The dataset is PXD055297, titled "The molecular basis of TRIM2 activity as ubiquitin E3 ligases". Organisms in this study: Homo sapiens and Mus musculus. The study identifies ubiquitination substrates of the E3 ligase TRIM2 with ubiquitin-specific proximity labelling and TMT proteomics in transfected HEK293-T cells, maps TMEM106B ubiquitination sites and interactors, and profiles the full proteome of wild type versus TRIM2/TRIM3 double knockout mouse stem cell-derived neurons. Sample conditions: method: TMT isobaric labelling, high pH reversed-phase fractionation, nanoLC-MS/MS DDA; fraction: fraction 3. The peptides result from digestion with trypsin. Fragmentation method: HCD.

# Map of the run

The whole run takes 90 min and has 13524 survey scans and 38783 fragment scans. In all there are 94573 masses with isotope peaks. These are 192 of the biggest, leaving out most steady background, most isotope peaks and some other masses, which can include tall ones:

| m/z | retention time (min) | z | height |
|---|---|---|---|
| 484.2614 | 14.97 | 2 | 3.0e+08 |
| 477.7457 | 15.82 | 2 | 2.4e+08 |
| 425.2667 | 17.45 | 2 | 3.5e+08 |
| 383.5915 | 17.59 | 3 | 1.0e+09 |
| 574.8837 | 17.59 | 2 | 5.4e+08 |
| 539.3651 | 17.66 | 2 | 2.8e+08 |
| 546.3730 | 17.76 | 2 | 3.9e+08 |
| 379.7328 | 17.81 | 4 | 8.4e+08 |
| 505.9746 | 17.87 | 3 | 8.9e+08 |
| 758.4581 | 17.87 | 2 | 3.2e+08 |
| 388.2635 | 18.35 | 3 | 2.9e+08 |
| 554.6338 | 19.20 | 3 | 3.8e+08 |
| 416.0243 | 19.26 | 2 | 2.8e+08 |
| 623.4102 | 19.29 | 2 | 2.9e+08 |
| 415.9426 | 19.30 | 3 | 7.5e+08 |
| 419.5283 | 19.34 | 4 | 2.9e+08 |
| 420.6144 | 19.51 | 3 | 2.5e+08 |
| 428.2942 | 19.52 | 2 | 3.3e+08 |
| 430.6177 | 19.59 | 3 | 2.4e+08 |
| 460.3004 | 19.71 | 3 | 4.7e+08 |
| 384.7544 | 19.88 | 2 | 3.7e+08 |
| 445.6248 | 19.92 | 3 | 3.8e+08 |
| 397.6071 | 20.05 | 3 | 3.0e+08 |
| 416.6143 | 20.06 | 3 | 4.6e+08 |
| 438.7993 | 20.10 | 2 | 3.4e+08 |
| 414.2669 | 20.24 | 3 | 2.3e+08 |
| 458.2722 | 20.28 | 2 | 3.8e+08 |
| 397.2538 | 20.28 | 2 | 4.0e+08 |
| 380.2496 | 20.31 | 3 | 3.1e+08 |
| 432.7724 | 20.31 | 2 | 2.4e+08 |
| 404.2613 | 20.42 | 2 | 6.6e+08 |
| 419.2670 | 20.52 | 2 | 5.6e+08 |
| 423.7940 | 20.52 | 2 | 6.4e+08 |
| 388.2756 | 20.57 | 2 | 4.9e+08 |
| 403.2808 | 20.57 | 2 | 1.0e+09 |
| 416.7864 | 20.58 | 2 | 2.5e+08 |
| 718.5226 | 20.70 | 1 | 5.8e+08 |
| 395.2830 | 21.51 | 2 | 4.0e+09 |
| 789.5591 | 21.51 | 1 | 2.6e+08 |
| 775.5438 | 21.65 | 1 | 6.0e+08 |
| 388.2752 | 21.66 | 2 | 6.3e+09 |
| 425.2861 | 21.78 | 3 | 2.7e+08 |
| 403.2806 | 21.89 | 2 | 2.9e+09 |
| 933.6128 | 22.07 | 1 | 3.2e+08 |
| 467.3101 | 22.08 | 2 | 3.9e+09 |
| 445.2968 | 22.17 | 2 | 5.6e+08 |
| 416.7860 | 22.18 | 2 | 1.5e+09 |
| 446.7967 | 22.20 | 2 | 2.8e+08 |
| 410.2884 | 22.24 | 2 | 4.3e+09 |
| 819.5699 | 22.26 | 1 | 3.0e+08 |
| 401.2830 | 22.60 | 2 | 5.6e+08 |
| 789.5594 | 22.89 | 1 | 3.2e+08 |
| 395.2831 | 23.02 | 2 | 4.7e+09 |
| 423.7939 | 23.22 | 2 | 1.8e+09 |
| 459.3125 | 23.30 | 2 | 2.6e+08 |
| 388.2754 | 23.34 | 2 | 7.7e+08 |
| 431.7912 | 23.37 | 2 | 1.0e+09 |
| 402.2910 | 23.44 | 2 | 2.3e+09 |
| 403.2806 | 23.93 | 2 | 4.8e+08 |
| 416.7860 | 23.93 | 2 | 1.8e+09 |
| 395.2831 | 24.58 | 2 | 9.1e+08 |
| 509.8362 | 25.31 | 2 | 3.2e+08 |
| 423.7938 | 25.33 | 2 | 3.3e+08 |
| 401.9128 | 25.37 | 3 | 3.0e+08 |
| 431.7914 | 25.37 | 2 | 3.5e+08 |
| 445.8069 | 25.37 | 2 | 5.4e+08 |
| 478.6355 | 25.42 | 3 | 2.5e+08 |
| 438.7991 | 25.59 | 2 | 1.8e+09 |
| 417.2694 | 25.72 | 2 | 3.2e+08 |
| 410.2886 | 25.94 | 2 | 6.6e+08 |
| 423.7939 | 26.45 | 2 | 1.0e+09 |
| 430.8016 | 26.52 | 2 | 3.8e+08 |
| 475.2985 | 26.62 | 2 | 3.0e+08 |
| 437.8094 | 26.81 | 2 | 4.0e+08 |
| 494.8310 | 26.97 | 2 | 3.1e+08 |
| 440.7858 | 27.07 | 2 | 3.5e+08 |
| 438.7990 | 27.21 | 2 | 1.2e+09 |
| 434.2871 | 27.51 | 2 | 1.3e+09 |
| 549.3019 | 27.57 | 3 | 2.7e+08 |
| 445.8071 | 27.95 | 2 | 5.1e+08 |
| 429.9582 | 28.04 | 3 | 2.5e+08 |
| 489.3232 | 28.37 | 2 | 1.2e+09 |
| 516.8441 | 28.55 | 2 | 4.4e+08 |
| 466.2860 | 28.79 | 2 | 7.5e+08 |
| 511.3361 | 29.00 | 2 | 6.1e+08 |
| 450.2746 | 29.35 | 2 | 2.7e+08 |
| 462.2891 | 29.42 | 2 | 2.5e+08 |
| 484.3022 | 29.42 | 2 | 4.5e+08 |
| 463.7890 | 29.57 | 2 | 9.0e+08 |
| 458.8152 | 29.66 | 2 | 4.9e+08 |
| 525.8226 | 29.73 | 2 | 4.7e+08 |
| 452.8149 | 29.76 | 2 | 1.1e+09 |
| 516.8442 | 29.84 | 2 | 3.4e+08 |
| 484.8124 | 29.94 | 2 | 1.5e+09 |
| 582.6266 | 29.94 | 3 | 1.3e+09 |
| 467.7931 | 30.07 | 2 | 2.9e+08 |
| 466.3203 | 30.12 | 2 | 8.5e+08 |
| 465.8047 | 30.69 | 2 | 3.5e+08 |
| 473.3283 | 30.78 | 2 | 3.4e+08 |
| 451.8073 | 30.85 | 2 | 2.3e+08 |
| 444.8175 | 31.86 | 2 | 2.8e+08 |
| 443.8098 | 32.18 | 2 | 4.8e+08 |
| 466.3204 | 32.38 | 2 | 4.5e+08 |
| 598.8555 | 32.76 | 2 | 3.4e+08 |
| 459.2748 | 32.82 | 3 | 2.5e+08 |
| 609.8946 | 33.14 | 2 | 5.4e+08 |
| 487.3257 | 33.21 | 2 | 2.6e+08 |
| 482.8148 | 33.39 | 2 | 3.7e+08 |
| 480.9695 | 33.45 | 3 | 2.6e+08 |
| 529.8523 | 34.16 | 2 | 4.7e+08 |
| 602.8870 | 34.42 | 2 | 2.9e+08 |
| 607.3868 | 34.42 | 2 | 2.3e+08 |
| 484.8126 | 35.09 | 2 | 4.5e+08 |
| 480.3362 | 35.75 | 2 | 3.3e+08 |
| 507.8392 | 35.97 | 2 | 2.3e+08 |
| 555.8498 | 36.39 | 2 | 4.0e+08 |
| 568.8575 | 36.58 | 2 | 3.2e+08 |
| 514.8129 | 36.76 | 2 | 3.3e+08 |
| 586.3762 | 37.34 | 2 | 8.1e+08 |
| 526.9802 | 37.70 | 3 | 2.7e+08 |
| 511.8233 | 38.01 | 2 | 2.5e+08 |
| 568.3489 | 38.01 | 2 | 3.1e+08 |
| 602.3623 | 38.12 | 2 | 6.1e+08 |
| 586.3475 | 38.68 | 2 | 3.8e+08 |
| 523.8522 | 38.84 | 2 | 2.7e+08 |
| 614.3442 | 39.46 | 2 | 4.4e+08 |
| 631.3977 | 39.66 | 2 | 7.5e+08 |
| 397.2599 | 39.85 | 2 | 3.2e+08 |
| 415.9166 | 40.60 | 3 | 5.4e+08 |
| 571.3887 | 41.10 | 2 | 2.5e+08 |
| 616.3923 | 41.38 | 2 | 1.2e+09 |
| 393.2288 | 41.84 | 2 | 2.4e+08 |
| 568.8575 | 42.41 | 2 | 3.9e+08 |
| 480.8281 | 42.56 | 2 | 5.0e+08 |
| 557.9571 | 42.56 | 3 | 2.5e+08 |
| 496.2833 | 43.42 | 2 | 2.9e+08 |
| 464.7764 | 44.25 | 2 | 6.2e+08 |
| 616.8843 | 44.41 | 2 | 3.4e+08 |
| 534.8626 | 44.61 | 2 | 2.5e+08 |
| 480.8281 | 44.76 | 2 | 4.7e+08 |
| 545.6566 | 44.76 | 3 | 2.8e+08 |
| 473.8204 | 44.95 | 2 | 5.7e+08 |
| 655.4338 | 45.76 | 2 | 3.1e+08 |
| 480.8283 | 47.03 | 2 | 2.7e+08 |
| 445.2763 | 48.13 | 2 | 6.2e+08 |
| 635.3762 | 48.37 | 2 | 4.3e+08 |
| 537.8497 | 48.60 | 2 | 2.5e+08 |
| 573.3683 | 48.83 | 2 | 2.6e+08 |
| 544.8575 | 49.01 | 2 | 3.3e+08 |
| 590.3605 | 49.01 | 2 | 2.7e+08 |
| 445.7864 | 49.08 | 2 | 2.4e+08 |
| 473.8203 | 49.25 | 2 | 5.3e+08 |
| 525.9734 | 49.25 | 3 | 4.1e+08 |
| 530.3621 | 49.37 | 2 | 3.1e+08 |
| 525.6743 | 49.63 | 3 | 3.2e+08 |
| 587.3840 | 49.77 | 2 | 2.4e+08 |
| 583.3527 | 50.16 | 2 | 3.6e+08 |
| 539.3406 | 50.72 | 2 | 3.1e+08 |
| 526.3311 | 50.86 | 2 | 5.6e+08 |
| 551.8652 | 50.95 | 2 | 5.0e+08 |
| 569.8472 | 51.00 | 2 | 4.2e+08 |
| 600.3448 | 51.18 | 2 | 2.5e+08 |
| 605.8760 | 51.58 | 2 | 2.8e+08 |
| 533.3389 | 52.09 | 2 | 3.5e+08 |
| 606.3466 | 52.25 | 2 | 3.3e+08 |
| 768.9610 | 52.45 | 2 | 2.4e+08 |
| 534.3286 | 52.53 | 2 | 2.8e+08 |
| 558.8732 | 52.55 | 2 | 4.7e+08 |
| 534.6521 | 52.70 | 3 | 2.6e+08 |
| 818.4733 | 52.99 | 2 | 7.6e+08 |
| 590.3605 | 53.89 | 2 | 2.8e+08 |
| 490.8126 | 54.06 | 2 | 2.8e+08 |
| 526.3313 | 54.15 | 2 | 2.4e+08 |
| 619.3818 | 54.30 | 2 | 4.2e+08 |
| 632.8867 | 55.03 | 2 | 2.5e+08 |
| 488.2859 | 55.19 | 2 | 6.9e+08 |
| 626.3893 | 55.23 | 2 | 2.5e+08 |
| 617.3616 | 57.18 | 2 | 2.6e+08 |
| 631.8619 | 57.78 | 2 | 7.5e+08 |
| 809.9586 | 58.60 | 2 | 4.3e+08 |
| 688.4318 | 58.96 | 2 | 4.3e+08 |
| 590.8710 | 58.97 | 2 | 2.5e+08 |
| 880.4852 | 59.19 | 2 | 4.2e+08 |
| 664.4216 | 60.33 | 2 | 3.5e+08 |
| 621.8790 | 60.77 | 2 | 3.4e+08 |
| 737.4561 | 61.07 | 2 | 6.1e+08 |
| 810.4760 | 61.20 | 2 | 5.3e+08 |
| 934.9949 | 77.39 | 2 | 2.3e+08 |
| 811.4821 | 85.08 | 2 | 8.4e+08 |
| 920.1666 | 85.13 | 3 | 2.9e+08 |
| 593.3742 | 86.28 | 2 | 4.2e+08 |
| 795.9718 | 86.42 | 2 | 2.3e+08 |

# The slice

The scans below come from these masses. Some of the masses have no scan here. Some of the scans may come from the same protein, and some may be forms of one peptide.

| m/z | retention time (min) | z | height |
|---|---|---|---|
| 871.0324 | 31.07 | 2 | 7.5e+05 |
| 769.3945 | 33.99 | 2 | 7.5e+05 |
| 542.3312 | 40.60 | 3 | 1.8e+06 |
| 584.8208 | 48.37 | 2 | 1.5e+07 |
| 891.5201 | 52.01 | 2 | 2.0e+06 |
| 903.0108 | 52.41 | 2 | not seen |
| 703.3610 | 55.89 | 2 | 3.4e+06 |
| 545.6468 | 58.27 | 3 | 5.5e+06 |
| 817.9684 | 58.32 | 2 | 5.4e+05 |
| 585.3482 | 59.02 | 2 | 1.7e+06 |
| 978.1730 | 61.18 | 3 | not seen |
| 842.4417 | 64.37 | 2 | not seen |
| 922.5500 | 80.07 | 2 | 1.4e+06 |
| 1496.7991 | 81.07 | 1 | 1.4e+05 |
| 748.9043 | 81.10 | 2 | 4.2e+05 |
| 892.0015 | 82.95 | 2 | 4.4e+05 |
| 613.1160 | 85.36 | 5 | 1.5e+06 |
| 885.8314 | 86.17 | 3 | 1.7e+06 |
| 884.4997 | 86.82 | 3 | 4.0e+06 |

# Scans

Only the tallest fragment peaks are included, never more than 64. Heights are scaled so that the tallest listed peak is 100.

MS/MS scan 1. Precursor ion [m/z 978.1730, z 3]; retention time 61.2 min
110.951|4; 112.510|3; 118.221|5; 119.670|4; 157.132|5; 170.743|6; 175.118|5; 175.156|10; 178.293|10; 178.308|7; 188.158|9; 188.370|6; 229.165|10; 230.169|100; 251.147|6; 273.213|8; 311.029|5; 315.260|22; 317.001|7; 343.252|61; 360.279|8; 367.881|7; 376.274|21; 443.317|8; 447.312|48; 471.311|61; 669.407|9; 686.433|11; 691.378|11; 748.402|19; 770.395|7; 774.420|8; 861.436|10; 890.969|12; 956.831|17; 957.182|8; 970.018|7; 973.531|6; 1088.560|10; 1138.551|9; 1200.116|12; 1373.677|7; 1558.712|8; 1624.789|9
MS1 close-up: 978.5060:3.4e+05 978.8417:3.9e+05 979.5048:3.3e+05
Interpretation: [+229.1629]-LQPTW[+3.9949]NDLGDK[+229.1629]YNSM[+15.9949]EDAK[+229.1629] (fairly high)
Fragment ions:
  230.169 tag ion
  315.260 a1+
  343.252 b1+
  376.274 y1+
  443.317 a2+
  447.312 y2+
  471.311 b2+
  669.407 b4+
  691.378 y4+
  774.420 y5-CH4SO+
  956.831 parent-CH4SO+++
  973.531 b6+
  1088.560 b7+
  1138.551 y8-CH4SO+
  1373.677 b10+

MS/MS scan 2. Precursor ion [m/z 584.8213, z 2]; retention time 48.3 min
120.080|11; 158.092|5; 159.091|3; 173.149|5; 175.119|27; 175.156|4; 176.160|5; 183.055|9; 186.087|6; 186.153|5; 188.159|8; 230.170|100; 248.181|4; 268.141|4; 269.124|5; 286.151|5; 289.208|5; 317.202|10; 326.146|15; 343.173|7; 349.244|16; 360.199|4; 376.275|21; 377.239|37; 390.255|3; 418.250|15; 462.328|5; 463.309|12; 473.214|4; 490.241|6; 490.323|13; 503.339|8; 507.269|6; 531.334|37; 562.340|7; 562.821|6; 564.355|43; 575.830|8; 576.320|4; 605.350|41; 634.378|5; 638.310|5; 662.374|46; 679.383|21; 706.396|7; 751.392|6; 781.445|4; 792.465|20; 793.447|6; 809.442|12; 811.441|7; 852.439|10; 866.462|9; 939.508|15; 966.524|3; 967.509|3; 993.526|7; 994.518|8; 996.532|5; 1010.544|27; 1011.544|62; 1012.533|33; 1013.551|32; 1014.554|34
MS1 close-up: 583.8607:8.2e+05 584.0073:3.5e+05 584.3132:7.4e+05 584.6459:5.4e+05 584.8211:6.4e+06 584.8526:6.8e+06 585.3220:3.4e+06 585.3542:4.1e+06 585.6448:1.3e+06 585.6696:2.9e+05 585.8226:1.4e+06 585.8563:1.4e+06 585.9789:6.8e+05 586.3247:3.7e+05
Interpretation: [+229.1629]-STLMFGQR (high)
Fragment ions:
  120.080 F immonium
  158.092 y1-NH3+
  175.119 y1+
  230.170 tag ion
  286.151 y2-NH3+
  289.208 a1+
  317.202 b1+
  343.173 y3-NH3+
  360.199 y3+
  390.255 a2+
  418.250 b2+
  490.241 y4-NH3+
  503.339 a3+
  507.269 y4+
  531.334 b3+
  634.378 a4+
  638.310 y5+
  662.374 b4+
  751.392 y6+
  781.445 a5+
  809.442 b5+
  852.439 y7+
  866.462 b6+
  966.524 a7+
  994.518 b7+

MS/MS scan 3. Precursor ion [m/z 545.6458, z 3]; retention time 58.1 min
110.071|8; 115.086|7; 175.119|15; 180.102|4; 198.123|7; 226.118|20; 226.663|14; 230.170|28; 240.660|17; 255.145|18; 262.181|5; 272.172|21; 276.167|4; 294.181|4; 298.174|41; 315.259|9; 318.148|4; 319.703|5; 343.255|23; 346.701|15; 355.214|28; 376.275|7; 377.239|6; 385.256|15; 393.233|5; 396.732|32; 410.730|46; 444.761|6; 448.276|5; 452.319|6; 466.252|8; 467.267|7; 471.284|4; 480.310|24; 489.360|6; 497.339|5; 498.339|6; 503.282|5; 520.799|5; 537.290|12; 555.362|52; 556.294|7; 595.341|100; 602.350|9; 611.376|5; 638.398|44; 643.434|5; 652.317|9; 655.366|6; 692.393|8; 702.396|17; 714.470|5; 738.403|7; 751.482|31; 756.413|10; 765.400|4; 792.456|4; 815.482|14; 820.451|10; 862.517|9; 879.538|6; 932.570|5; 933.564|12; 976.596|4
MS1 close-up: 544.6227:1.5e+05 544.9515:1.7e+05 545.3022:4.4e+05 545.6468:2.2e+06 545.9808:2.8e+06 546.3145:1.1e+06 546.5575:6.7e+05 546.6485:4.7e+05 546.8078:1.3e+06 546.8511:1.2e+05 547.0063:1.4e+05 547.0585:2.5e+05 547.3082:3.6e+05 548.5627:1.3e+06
Interpretation: [+229.1629]-LHDPQLM[+15.9949]GIIPR (high)
Fragment ions:
  110.071 H immonium
  175.119 y1+
  198.123 PQ-CO internal
  226.118 PQ internal
  230.170 tag ion
  240.660 b2++
  255.145 y2-NH3+
  272.172 y2+
  298.174 b3++
  315.259 a1+
  318.148 LM[+15.9949]G internal
  343.255 b1+
  346.701 b4++
  385.256 y3+
  410.730 b5++
  452.319 a2+
  467.267 b6++
  480.310 b2+
  498.339 y4+
  520.799 y9++
  555.362 y5+
  595.341 b3+
  638.398 y6-CH4SO+
  692.393 b4+
  702.396 y6+
  751.482 y7-CH4SO+
  792.456 a5+
  815.482 y7+
  820.451 b5+
  879.538 y8-CH4SO+
  976.596 y9-CH4SO+
Another precursor seems to contribute: [+229.1629]-YYVTIIDAPGHR, charge 3, m/z 545.30; its peaks: y4+ 466.252, y5+ 537.290, b2+ 556.294, y6+ 652.317, b3+ 655.366, b4+ 756.413, y7+ 765.400

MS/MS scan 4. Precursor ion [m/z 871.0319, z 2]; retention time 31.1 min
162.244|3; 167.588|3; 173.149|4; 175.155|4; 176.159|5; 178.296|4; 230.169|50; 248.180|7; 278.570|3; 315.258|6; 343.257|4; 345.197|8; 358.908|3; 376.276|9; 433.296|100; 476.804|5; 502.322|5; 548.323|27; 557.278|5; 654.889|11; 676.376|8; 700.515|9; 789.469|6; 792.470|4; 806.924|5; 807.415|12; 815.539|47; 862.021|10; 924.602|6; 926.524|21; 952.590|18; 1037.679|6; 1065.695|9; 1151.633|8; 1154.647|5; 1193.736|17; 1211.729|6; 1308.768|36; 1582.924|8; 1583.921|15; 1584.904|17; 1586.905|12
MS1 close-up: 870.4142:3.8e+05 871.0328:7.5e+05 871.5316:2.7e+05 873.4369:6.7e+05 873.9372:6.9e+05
Interpretation: [+229.1629]-IK[+229.1629]DHLQN[+0.9840]GK[+229.1629] (medium); alternatively [+229.1629]-IK[+229.1629]DHIQN[+0.9840]GK[+229.1629] (very low)
Fragment ions, taking the likeliest candidate:
  230.169 tag ion
  315.258 a1+
  343.257 b1+
  376.276 y1+
  433.296 y2+
  476.804 b4++
  548.323 y3+
  654.889 b7++
  676.376 y4+
  700.515 b2+
  789.469 y5+
  815.539 b3+
  862.021 parent-H2O++
  924.602 a4+
  926.524 y6+
  952.590 b4+
  1065.695 b5+
  1193.736 b6+
  1308.768 b7+

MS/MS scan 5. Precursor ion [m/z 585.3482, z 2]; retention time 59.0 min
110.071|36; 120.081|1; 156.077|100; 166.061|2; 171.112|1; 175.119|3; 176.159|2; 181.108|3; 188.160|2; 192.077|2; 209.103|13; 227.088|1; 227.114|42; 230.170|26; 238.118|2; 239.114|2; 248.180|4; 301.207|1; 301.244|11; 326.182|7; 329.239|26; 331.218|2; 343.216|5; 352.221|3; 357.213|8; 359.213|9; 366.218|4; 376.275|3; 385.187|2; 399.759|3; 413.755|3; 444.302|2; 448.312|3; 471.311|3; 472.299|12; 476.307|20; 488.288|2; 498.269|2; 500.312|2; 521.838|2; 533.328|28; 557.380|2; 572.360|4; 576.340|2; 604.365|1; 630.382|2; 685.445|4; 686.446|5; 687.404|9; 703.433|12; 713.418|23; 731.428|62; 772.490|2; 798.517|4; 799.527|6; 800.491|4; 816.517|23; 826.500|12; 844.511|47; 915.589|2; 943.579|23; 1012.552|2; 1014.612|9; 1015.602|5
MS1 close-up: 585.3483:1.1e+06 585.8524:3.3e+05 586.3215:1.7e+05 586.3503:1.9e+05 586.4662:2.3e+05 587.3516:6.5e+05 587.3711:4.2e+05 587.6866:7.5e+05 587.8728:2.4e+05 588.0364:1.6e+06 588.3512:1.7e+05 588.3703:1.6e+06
Interpretation: [+229.1629]-VFGPTIVAH (high)
Fragment ions:
  110.071 H immonium
  120.081 F immonium
  156.077 y1+
  171.112 VA internal
  209.103 y2-H2O+
  227.114 y2+
  230.170 tag ion
  301.244 a1+
  326.182 y3+
  329.239 b1+
  448.312 a2+
  476.307 b2+
  533.328 b3+
  576.340 parent-H2O++
  630.382 b4+
  703.433 a5+
  713.418 b5-H2O+
  731.428 b5+
  816.517 a6+
  826.500 b6-H2O+
  844.511 b6+
  915.589 a7+
  943.579 b7+
  1014.612 b8+

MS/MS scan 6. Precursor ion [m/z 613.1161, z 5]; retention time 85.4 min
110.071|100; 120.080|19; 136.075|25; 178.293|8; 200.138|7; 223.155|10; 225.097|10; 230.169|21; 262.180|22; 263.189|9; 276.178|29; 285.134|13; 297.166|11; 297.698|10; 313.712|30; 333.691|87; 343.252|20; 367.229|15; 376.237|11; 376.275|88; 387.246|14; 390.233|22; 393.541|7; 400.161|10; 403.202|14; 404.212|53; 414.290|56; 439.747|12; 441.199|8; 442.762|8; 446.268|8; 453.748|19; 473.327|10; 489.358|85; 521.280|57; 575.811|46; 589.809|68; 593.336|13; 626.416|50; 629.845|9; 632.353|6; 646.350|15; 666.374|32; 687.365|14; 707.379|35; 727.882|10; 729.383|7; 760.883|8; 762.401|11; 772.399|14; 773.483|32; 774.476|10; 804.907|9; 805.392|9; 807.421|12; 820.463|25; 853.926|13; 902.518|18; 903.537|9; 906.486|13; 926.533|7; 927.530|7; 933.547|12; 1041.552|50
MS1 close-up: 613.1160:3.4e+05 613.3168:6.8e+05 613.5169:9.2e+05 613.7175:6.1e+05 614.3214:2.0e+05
Interpretation: [+229.1629]-IAHDIFDHIYSM[+15.9949]DENLEFHIK[+229.1629] (high)
Fragment ions:
  110.071 H immonium
  120.080 F immonium
  136.075 Y immonium
  230.169 tag ion
  276.178 b3++
  285.134 FH internal
  313.712 y3++
  333.691 b4++
  343.252 b1+
  376.275 y1+
  387.246 y4++
  390.233 b5++
  393.541 b8+++
  400.161 FDH internal
  414.290 b2+
  442.762 y5-H2O++
  489.358 y2+
  521.280 b7++
  589.809 b8++
  626.416 y3+
  629.845 y8++
  646.350 b9++
  666.374 b4+
  687.365 y9++
  727.882 b10++
  760.883 y10++
  773.483 y4+
  902.518 y5+
  926.533 b6+
  927.530 b6+ 13C
  1041.552 b7+
Another precursor seems to contribute: [+229.1629]-HPEVDVLINFASLR, charge 3, m/z 613.68; its peaks: y4+ 446.268, y5+ 593.336, y6+ 707.379, b5+ 807.421, y7+ 820.463, b6+ 906.486, y8+ 933.547

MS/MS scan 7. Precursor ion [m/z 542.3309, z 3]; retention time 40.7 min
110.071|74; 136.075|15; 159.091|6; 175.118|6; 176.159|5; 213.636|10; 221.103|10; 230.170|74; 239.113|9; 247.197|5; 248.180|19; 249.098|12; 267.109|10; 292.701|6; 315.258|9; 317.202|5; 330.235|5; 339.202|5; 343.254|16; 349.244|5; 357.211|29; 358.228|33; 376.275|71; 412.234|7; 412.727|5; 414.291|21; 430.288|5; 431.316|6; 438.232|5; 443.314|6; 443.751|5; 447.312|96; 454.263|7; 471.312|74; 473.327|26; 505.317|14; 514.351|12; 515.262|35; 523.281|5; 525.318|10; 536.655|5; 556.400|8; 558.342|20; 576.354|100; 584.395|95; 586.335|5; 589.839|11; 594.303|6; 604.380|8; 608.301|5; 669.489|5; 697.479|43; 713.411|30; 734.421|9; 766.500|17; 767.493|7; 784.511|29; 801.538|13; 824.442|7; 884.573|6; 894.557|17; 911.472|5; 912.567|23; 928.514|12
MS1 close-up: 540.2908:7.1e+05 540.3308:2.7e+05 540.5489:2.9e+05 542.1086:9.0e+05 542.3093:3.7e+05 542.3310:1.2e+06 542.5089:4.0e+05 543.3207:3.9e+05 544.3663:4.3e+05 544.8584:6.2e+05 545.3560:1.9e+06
Interpretation: [+229.1629]-QLLISQHEAK[+229.1629] (high)
Fragment ions:
  110.071 H immonium
  230.170 tag ion
  239.113 HE-CO internal
  249.098 HE-H2O internal
  267.109 HE internal
  330.235 a1+
  357.211 y4++
  358.228 b1+
  376.275 y1+
  412.234 y5-H2O++
  412.727 y5-NH3++
  430.288 y2-NH3+
  443.314 a2+
  447.312 y2+
  471.312 b2+
  525.318 b7++
  536.655 parent-NH3+++
  556.400 a3+
  558.342 y3-H2O+
  576.354 y3+
  584.395 b3+
  589.839 b8++
  669.489 a4+
  697.479 b4+
  713.411 y4+
  766.500 b5-H2O+
  784.511 b5+
  824.442 y5-NH3+
  884.573 a6+
  894.557 b6-H2O+
  911.472 y6-NH3+
  912.567 b6+

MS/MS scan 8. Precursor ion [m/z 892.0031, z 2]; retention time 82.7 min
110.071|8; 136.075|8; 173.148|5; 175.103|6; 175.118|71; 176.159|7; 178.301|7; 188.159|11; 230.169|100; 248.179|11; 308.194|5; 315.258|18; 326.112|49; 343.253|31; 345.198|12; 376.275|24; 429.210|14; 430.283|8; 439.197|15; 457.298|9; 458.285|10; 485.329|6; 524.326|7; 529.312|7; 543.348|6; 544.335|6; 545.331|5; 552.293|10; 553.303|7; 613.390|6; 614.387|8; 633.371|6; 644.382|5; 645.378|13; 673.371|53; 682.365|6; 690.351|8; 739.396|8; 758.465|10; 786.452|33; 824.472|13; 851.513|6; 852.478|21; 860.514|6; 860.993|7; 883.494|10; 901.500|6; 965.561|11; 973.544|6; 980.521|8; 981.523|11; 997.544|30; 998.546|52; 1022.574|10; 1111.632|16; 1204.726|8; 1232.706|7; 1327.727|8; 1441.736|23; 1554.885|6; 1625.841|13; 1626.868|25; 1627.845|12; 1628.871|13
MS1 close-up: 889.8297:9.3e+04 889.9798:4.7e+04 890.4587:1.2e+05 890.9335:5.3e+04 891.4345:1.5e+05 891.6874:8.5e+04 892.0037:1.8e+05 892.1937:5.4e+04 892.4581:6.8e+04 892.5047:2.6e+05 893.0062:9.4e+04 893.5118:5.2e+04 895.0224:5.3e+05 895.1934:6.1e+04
Interpretation: [+229.1629]-INSEIPPLPFPSSR (high)
Fragment ions:
  175.118 y1+
  230.169 tag ion
  308.194 IPP internal
  315.258 a1+
  343.253 b1+
  429.210 y4-NH3+
  457.298 b2+
  544.335 b3+
  645.378 a4+
  673.371 b4+
  690.351 y6+
  786.452 b5+
  883.494 b6+
  980.521 y9-NH3+
  997.544 y9+

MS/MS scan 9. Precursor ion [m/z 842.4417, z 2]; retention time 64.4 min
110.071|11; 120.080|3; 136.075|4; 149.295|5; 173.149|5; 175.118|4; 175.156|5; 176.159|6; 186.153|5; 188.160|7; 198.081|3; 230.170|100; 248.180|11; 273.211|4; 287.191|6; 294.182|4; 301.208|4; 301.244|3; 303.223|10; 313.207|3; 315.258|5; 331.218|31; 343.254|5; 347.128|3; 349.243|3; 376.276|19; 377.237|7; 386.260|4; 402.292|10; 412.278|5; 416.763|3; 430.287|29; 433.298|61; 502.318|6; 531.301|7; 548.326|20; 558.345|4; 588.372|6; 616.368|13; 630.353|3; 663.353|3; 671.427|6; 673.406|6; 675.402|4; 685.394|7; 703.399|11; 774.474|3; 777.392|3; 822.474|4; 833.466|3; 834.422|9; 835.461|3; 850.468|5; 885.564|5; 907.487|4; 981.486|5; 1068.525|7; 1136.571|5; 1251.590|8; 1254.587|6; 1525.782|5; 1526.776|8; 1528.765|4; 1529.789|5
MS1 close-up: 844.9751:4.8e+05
Interpretation: [+229.1629]-TVWSFGGGDN[+0.9840]GK[+229.1629] (high)
Fragment ions:
  120.080 F immonium
  230.170 tag ion
  303.223 a1+
  331.218 b1+
  376.276 y1+
  402.292 a2+
  412.278 b2-H2O+
  430.287 b2+
  433.298 y2+
  531.301 y3-NH3+
  548.326 y3+
  588.372 a3+
  616.368 b3+
  663.353 y4+
  675.402 a4+
  685.394 b4-H2O+
  703.399 b4+
  777.392 y6+
  822.474 a5+
  834.422 y7+
  850.468 b5+
  907.487 b6+
  981.486 y8+
  1068.525 y9+
  1136.571 b9+
  1251.590 b10+
  1254.587 y10+

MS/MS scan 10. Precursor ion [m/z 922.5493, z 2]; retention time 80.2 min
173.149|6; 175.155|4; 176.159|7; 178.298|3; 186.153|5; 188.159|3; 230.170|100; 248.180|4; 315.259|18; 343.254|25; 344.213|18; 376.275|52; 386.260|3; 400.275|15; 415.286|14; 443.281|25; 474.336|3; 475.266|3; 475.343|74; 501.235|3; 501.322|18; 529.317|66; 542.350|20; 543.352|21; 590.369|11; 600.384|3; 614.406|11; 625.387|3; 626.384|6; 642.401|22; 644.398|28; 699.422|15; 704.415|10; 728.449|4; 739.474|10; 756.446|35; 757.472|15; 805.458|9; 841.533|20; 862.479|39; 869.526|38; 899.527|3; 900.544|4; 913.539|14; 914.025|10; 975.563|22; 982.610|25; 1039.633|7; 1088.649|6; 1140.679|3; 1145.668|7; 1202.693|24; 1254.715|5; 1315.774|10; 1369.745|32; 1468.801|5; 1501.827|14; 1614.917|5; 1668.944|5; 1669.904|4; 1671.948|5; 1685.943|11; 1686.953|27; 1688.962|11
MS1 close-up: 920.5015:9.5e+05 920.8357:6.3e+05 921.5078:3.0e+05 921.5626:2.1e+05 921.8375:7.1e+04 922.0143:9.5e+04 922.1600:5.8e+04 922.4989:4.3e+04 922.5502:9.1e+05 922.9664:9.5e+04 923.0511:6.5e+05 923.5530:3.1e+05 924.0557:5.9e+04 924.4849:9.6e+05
Interpretation: [+229.1629]-LGEIGGIIGTNDVK[+229.1629] (high)
Fragment ions:
  230.170 tag ion
  315.259 a1+
  343.254 b1+
  376.275 y1+
  400.275 b2+
  475.343 y2+
  501.322 a3+
  529.317 b3+
  590.369 y3+
  614.406 a4+
  642.401 b4+
  699.422 b5+
  704.415 y4+
  728.449 a6+
  756.446 b6+
  805.458 y5+
  841.533 a7+
  862.479 y6+
  869.526 b7+
  913.539 parent-H2O++
  914.025 parent-NH3++
  975.563 y7+
  982.610 b8+
  1039.633 b9+
  1088.649 y8+
  1140.679 b10+
  1145.668 y9+
  1202.693 y10+
  1254.715 b11+
  1315.774 y11+
  1369.745 b12+
  1501.827 y13+

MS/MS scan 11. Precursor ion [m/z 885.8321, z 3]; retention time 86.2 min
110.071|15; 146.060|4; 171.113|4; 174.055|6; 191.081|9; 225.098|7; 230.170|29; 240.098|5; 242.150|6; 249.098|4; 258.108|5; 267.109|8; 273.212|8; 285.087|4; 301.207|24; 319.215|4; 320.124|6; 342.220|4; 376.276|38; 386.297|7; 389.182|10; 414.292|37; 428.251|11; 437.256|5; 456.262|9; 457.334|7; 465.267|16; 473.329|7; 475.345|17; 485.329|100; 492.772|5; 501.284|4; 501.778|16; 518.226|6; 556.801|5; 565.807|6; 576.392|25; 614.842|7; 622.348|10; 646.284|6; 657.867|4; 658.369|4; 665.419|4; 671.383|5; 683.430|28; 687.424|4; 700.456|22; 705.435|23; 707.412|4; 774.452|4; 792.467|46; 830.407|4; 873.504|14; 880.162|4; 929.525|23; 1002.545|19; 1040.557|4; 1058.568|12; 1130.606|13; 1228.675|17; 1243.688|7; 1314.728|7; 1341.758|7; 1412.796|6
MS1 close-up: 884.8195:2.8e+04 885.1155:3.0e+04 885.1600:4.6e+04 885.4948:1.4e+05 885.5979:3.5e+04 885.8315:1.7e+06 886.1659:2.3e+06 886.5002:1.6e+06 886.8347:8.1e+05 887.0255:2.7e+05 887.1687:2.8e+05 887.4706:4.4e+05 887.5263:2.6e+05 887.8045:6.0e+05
Interpretation: [+229.1629]-ALAPTW[+3.9949]EQLALGLEHSETVK[+229.1629] (fairly high)
Fragment ions:
  110.071 H immonium
  171.113 LG internal
  225.098 HS internal
  230.170 tag ion
  240.098 EQ-H2O internal
  242.150 QL internal
  249.098 EH-H2O internal
  258.108 EQ internal
  267.109 EH internal
  273.212 a1+
  301.207 b1+
  320.124 W[+3.9949]E internal
  376.276 y1+
  386.297 a2+
  389.182 PTW[+3.9949] internal
  414.292 b2+
  456.262 y6-H2O++
  457.334 a3+
  465.267 y6++
  475.345 y2+
  485.329 b3+
  518.226 PTW[+3.9949]E internal
  576.392 y3+
  614.842 y9++
  646.284 PTW[+3.9949]EQ internal
  665.419 b5-H2O+
  671.383 y10++
  683.430 b5+
  687.424 y4-H2O+
  705.435 y4+
  774.452 y5-H2O+
  792.467 y5+
  873.504 b6+
  880.162 parent-NH3+++
  929.525 y6+
  1002.545 b7+
  1040.557 b17++
  1058.568 y7+
  1130.606 b8+
  1228.675 y9+
  1243.688 b9+
  1314.728 b10+
  1341.758 y10+
  1412.796 y11+

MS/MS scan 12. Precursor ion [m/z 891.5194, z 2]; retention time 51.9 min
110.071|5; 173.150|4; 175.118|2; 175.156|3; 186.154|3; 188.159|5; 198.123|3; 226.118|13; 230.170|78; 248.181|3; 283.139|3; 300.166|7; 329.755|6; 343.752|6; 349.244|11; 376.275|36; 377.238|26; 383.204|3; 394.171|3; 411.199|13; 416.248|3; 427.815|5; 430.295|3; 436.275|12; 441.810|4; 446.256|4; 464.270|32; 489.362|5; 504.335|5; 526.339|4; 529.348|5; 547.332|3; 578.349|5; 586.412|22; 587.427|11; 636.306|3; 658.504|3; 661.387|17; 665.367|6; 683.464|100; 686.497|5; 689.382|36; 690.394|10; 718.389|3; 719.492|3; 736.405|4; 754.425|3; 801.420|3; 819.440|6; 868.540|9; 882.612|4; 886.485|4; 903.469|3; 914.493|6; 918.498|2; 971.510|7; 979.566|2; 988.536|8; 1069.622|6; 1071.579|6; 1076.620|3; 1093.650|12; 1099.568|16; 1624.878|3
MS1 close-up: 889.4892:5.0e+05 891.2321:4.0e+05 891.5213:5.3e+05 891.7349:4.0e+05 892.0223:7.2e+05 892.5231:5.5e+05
Interpretation: [+229.1629]-FSPQPQGQPPLK[+229.1629] (high)
Fragment ions:
  198.123 PQ-CO internal
  226.118 PQ internal
  230.170 tag ion
  283.139 PQG internal
  349.244 a1+
  376.275 y1+
  377.238 b1+
  411.199 QPQG internal
  436.275 a2+
  446.256 b2-H2O+
  464.270 b2+
  489.362 y2+
  547.332 y8++
  586.412 y3+
  636.306 PQPQGQ internal
  661.387 a4+
  683.464 y4+
  689.382 b4+
  868.540 y6+
  914.493 b6+
  971.510 b7+
  1071.579 a8+
  1076.620 y8-NH3+
  1093.650 y8+
  1099.568 b8+

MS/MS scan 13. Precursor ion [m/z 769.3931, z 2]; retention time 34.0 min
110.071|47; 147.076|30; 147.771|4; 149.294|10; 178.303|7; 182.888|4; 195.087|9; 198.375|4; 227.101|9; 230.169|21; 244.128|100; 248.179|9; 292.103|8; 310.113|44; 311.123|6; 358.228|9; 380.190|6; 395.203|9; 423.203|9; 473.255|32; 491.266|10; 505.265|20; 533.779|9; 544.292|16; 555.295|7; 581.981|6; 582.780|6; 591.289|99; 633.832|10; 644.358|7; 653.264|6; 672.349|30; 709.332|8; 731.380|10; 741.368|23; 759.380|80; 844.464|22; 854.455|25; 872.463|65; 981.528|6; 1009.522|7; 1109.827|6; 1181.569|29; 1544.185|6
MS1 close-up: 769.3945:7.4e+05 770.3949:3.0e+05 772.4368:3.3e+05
Interpretation: [+229.1629]-QDAQSLHGDIPQ (high)
Fragment ions:
  110.071 H immonium
  147.076 y1+
  195.087 HG internal
  227.101 y2-NH3+
  230.169 tag ion
  244.128 y2+
  310.113 HGD internal
  358.228 b1+
  395.203 SLHG internal
  473.255 b2+
  505.265 b7++
  533.779 b8++
  544.292 b3+
  582.780 b9-NH3++
  591.289 b9++
  644.358 a4+
  672.349 b4+
  731.380 a5+
  741.368 b5-H2O+
  759.380 b5+
  844.464 a6+
  854.455 b6-H2O+
  872.463 b6+
  981.528 a7+
  1009.522 b7+
  1181.569 b9+

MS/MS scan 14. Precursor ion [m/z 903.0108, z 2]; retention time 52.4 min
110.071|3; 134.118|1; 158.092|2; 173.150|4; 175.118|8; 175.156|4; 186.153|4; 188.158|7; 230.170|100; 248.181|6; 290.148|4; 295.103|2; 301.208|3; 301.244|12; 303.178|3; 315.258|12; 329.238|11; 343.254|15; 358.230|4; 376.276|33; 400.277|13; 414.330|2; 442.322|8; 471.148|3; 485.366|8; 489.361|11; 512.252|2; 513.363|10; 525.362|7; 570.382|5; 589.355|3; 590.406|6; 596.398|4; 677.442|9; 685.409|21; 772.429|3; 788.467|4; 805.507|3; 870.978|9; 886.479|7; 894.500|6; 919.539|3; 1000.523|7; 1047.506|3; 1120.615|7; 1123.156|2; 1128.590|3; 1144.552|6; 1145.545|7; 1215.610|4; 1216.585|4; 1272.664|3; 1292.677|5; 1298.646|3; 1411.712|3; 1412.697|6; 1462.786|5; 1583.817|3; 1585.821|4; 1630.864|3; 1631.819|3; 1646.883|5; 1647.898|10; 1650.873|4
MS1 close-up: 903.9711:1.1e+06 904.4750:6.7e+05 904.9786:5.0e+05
Interpretation: [+229.1629]-LGLGDSNNQSTLK[+229.1629] (high)
Fragment ions:
  230.170 tag ion
  315.258 a1+
  343.254 b1+
  376.276 y1+
  400.277 b2+
  485.366 a3+
  489.361 y2+
  513.363 b3+
  570.382 b4+
  590.406 y3+
  677.442 y4+
  685.409 b5+
  772.429 b6+
  788.467 y5-NH3+
  805.507 y5+
  886.479 b7+
  894.500 parent-NH3++
  919.539 y6+
  1000.523 b8+
  1120.615 y8+
  1128.590 b9+
  1215.610 b10+
  1292.677 y10+
  1298.646 b11-H2O+
  1411.712 b12-H2O+
  1412.697 b12-NH3+
  1462.786 y12+

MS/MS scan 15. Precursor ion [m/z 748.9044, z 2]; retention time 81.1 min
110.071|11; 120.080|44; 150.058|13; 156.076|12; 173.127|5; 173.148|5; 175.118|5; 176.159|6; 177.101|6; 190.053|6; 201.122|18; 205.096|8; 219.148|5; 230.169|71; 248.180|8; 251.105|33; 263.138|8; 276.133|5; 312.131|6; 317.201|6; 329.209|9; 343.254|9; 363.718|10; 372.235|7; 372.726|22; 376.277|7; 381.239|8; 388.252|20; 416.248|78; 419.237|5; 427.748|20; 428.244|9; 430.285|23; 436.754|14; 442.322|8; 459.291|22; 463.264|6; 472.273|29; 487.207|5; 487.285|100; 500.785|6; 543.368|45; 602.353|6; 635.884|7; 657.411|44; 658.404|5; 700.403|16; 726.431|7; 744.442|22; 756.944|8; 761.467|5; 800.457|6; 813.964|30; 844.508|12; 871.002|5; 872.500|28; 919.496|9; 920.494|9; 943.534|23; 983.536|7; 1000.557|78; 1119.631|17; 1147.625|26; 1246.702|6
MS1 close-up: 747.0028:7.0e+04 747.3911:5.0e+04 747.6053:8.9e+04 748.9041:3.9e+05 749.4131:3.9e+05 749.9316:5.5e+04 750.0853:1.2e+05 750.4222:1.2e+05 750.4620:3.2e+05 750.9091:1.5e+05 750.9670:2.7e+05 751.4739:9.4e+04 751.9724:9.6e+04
Interpretation: [+229.1629]-SLINSQAGFVTM (high)
Fragment ions:
  120.080 F immonium
  150.058 y1+
  230.169 tag ion
  251.105 y2+
  276.133 AGF internal
  317.201 b1+
  430.285 b2+
  543.368 b3+
  657.411 b4+
  726.431 b5-H2O+
  744.442 b5+
  844.508 a6+
  872.500 b6+
  943.534 b7+
  983.536 b8-NH3+
  1000.557 b8+
  1119.631 a9+
  1147.625 b9+
  1246.702 b10+

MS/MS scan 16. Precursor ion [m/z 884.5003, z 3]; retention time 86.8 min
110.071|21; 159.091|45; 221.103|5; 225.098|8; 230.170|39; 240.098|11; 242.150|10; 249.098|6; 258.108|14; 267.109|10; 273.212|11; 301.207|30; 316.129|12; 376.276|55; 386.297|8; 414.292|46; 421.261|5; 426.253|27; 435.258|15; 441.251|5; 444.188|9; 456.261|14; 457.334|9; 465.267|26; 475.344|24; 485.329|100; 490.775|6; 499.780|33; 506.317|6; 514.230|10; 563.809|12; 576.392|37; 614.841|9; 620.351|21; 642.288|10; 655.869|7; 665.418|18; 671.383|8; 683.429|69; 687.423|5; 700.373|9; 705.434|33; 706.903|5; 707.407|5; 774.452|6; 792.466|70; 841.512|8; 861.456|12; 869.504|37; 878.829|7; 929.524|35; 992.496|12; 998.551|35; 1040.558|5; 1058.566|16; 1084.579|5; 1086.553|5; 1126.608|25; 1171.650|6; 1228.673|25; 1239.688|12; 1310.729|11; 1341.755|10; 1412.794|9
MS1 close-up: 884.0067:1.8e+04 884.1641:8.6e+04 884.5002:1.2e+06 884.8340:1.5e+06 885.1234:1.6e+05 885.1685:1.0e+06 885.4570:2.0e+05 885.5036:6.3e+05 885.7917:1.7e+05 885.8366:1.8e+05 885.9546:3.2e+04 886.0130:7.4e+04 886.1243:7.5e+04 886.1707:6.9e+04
Compared with scan 11, the neutral mass is about 4.00 Da lighter. The peaks in common include that scan's y6+, y6++, y7+, y9+, y9++, y10+, y10++ and y11+. Shifted by that mass: scan 11's b6+ to 869.504, b7+ to 998.551, b8+ to 1126.608, b9+ to 1239.688, b10+ to 1310.729.
Interpretation: [+229.1629]-ALAPTWEQLALGLEHSETVK[+229.1629] (high)
Fragment ions:
  110.071 H immonium
  159.091 W immonium
  225.098 HS internal
  230.170 tag ion
  240.098 EQ-H2O internal
  242.150 QL internal
  249.098 EH-H2O internal
  258.108 EQ internal
  267.109 EH internal
  273.212 a1+
  301.207 b1+
  316.129 WE internal
  376.276 y1+
  386.297 a2+
  414.292 b2+
  444.188 WEQ internal
  456.261 y6-H2O++
  457.334 a3+
  465.267 y6++
  475.344 y2+
  485.329 b3+
  514.230 PTWE internal
  576.392 y3+
  614.841 y9++
  642.288 PTWEQ internal
  665.418 b5-H2O+
  671.383 y10++
  683.429 b5+
  687.423 y4-H2O+
  705.434 y4+
  706.903 y11++
  707.407 y11++ 13C
  774.452 y5-H2O+
  792.466 y5+
  841.512 a6+
  869.504 b6+
  878.829 parent-NH3+++
  929.524 y6+
  998.551 b7+
  1040.558 y7-H2O+
  1058.566 y7+
  1126.608 b8+
  1171.650 y8+
  1228.673 y9+
  1239.688 b9+
  1310.729 b10+
  1341.755 y10+
  1412.794 y11+

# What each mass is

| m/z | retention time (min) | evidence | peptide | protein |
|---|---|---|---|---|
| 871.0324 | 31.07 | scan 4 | [+229.1629]-IK[+229.1629]DHLQN[+0.9840]GK[+229.1629] (I or L uncertain) | Ddx21 |
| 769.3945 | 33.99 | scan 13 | [+229.1629]-QDAQSLHGDIPQ | Ddx21 |
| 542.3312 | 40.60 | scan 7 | [+229.1629]-QLLISQHEAK[+229.1629] | Kif5c (or a close relative) |
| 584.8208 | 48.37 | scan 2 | [+229.1629]-STLMFGQR | Kif5c (or a close relative) |
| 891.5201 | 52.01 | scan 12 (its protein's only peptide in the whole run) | [+229.1629]-FSPQPQGQPPLK[+229.1629] | Znf516 (rests on one peptide) |
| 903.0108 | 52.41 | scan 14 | [+229.1629]-LGLGDSNNQSTLK[+229.1629] | Herc1 |
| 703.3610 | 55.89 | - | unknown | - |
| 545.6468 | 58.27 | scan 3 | [+229.1629]-LHDPQLM[+15.9949]GIIPR | Kif5c (or a close relative) |
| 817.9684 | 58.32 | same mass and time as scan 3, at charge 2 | [+229.1629]-LHDPQLM[+15.9949]GIIPR | Kif5c (or a close relative) |
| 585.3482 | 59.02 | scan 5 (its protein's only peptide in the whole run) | [+229.1629]-VFGPTIVAH | Racgap1 (rests on one peptide) |
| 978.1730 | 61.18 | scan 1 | [+229.1629]-LQPTW[+3.9949]NDLGDK[+229.1629]YNSM[+15.9949]EDAK[+229.1629] | Txndc5 |
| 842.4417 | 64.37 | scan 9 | [+229.1629]-TVWSFGGGDN[+0.9840]GK[+229.1629] | Herc1 |
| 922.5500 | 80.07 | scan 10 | [+229.1629]-LGEIGGIIGTNDVK[+229.1629] | Kif5c |
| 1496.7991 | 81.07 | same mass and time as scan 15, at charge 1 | [+229.1629]-SLINSQAGFVTM | Ddx21 |
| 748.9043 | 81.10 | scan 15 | [+229.1629]-SLINSQAGFVTM | Ddx21 |
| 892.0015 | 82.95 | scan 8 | [+229.1629]-INSEIPPLPFPSSR | Herc1 |
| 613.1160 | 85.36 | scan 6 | [+229.1629]-IAHDIFDHIYSM[+15.9949]DENLEFHIK[+229.1629] | Kif5c |
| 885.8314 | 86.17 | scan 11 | [+229.1629]-ALAPTW[+3.9949]EQLALGLEHSETVK[+229.1629] | Txndc5 |
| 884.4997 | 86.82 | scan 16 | [+229.1629]-ALAPTWEQLALGLEHSETVK[+229.1629] | Txndc5 |

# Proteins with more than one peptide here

- Scans 1, 11 and 16: 2 peptides of Thioredoxin domain-containing protein 5 (Txndc5, Q91W90). These scans cover residues 81-99 and 208-227 of its 417 residues.
- Scans 2, 3, 6, 7 and 10: 5 peptides of Kinesin heavy chain isoform 5C (Kif5c, P28738). These scans cover residues 100-132, 316-323, 557-570 and 629-638 of its 956 residues. 3 of the peptides could also come from a close relative.
- Scans 4, 13 and 15: 3 peptides of Nucleolar RNA helicase 2 (Ddx21, Q9JIK5). These scans cover residues 391-399, 534-545 and 700-711 of its 851 residues.
- Scans 8, 9 and 14: 3 peptides of HECT-type E3 ubiquitin transferase (Herc1, E9PZP8). These scans cover residues 435-447, 582-593 and 772-785 of its 4859 residues.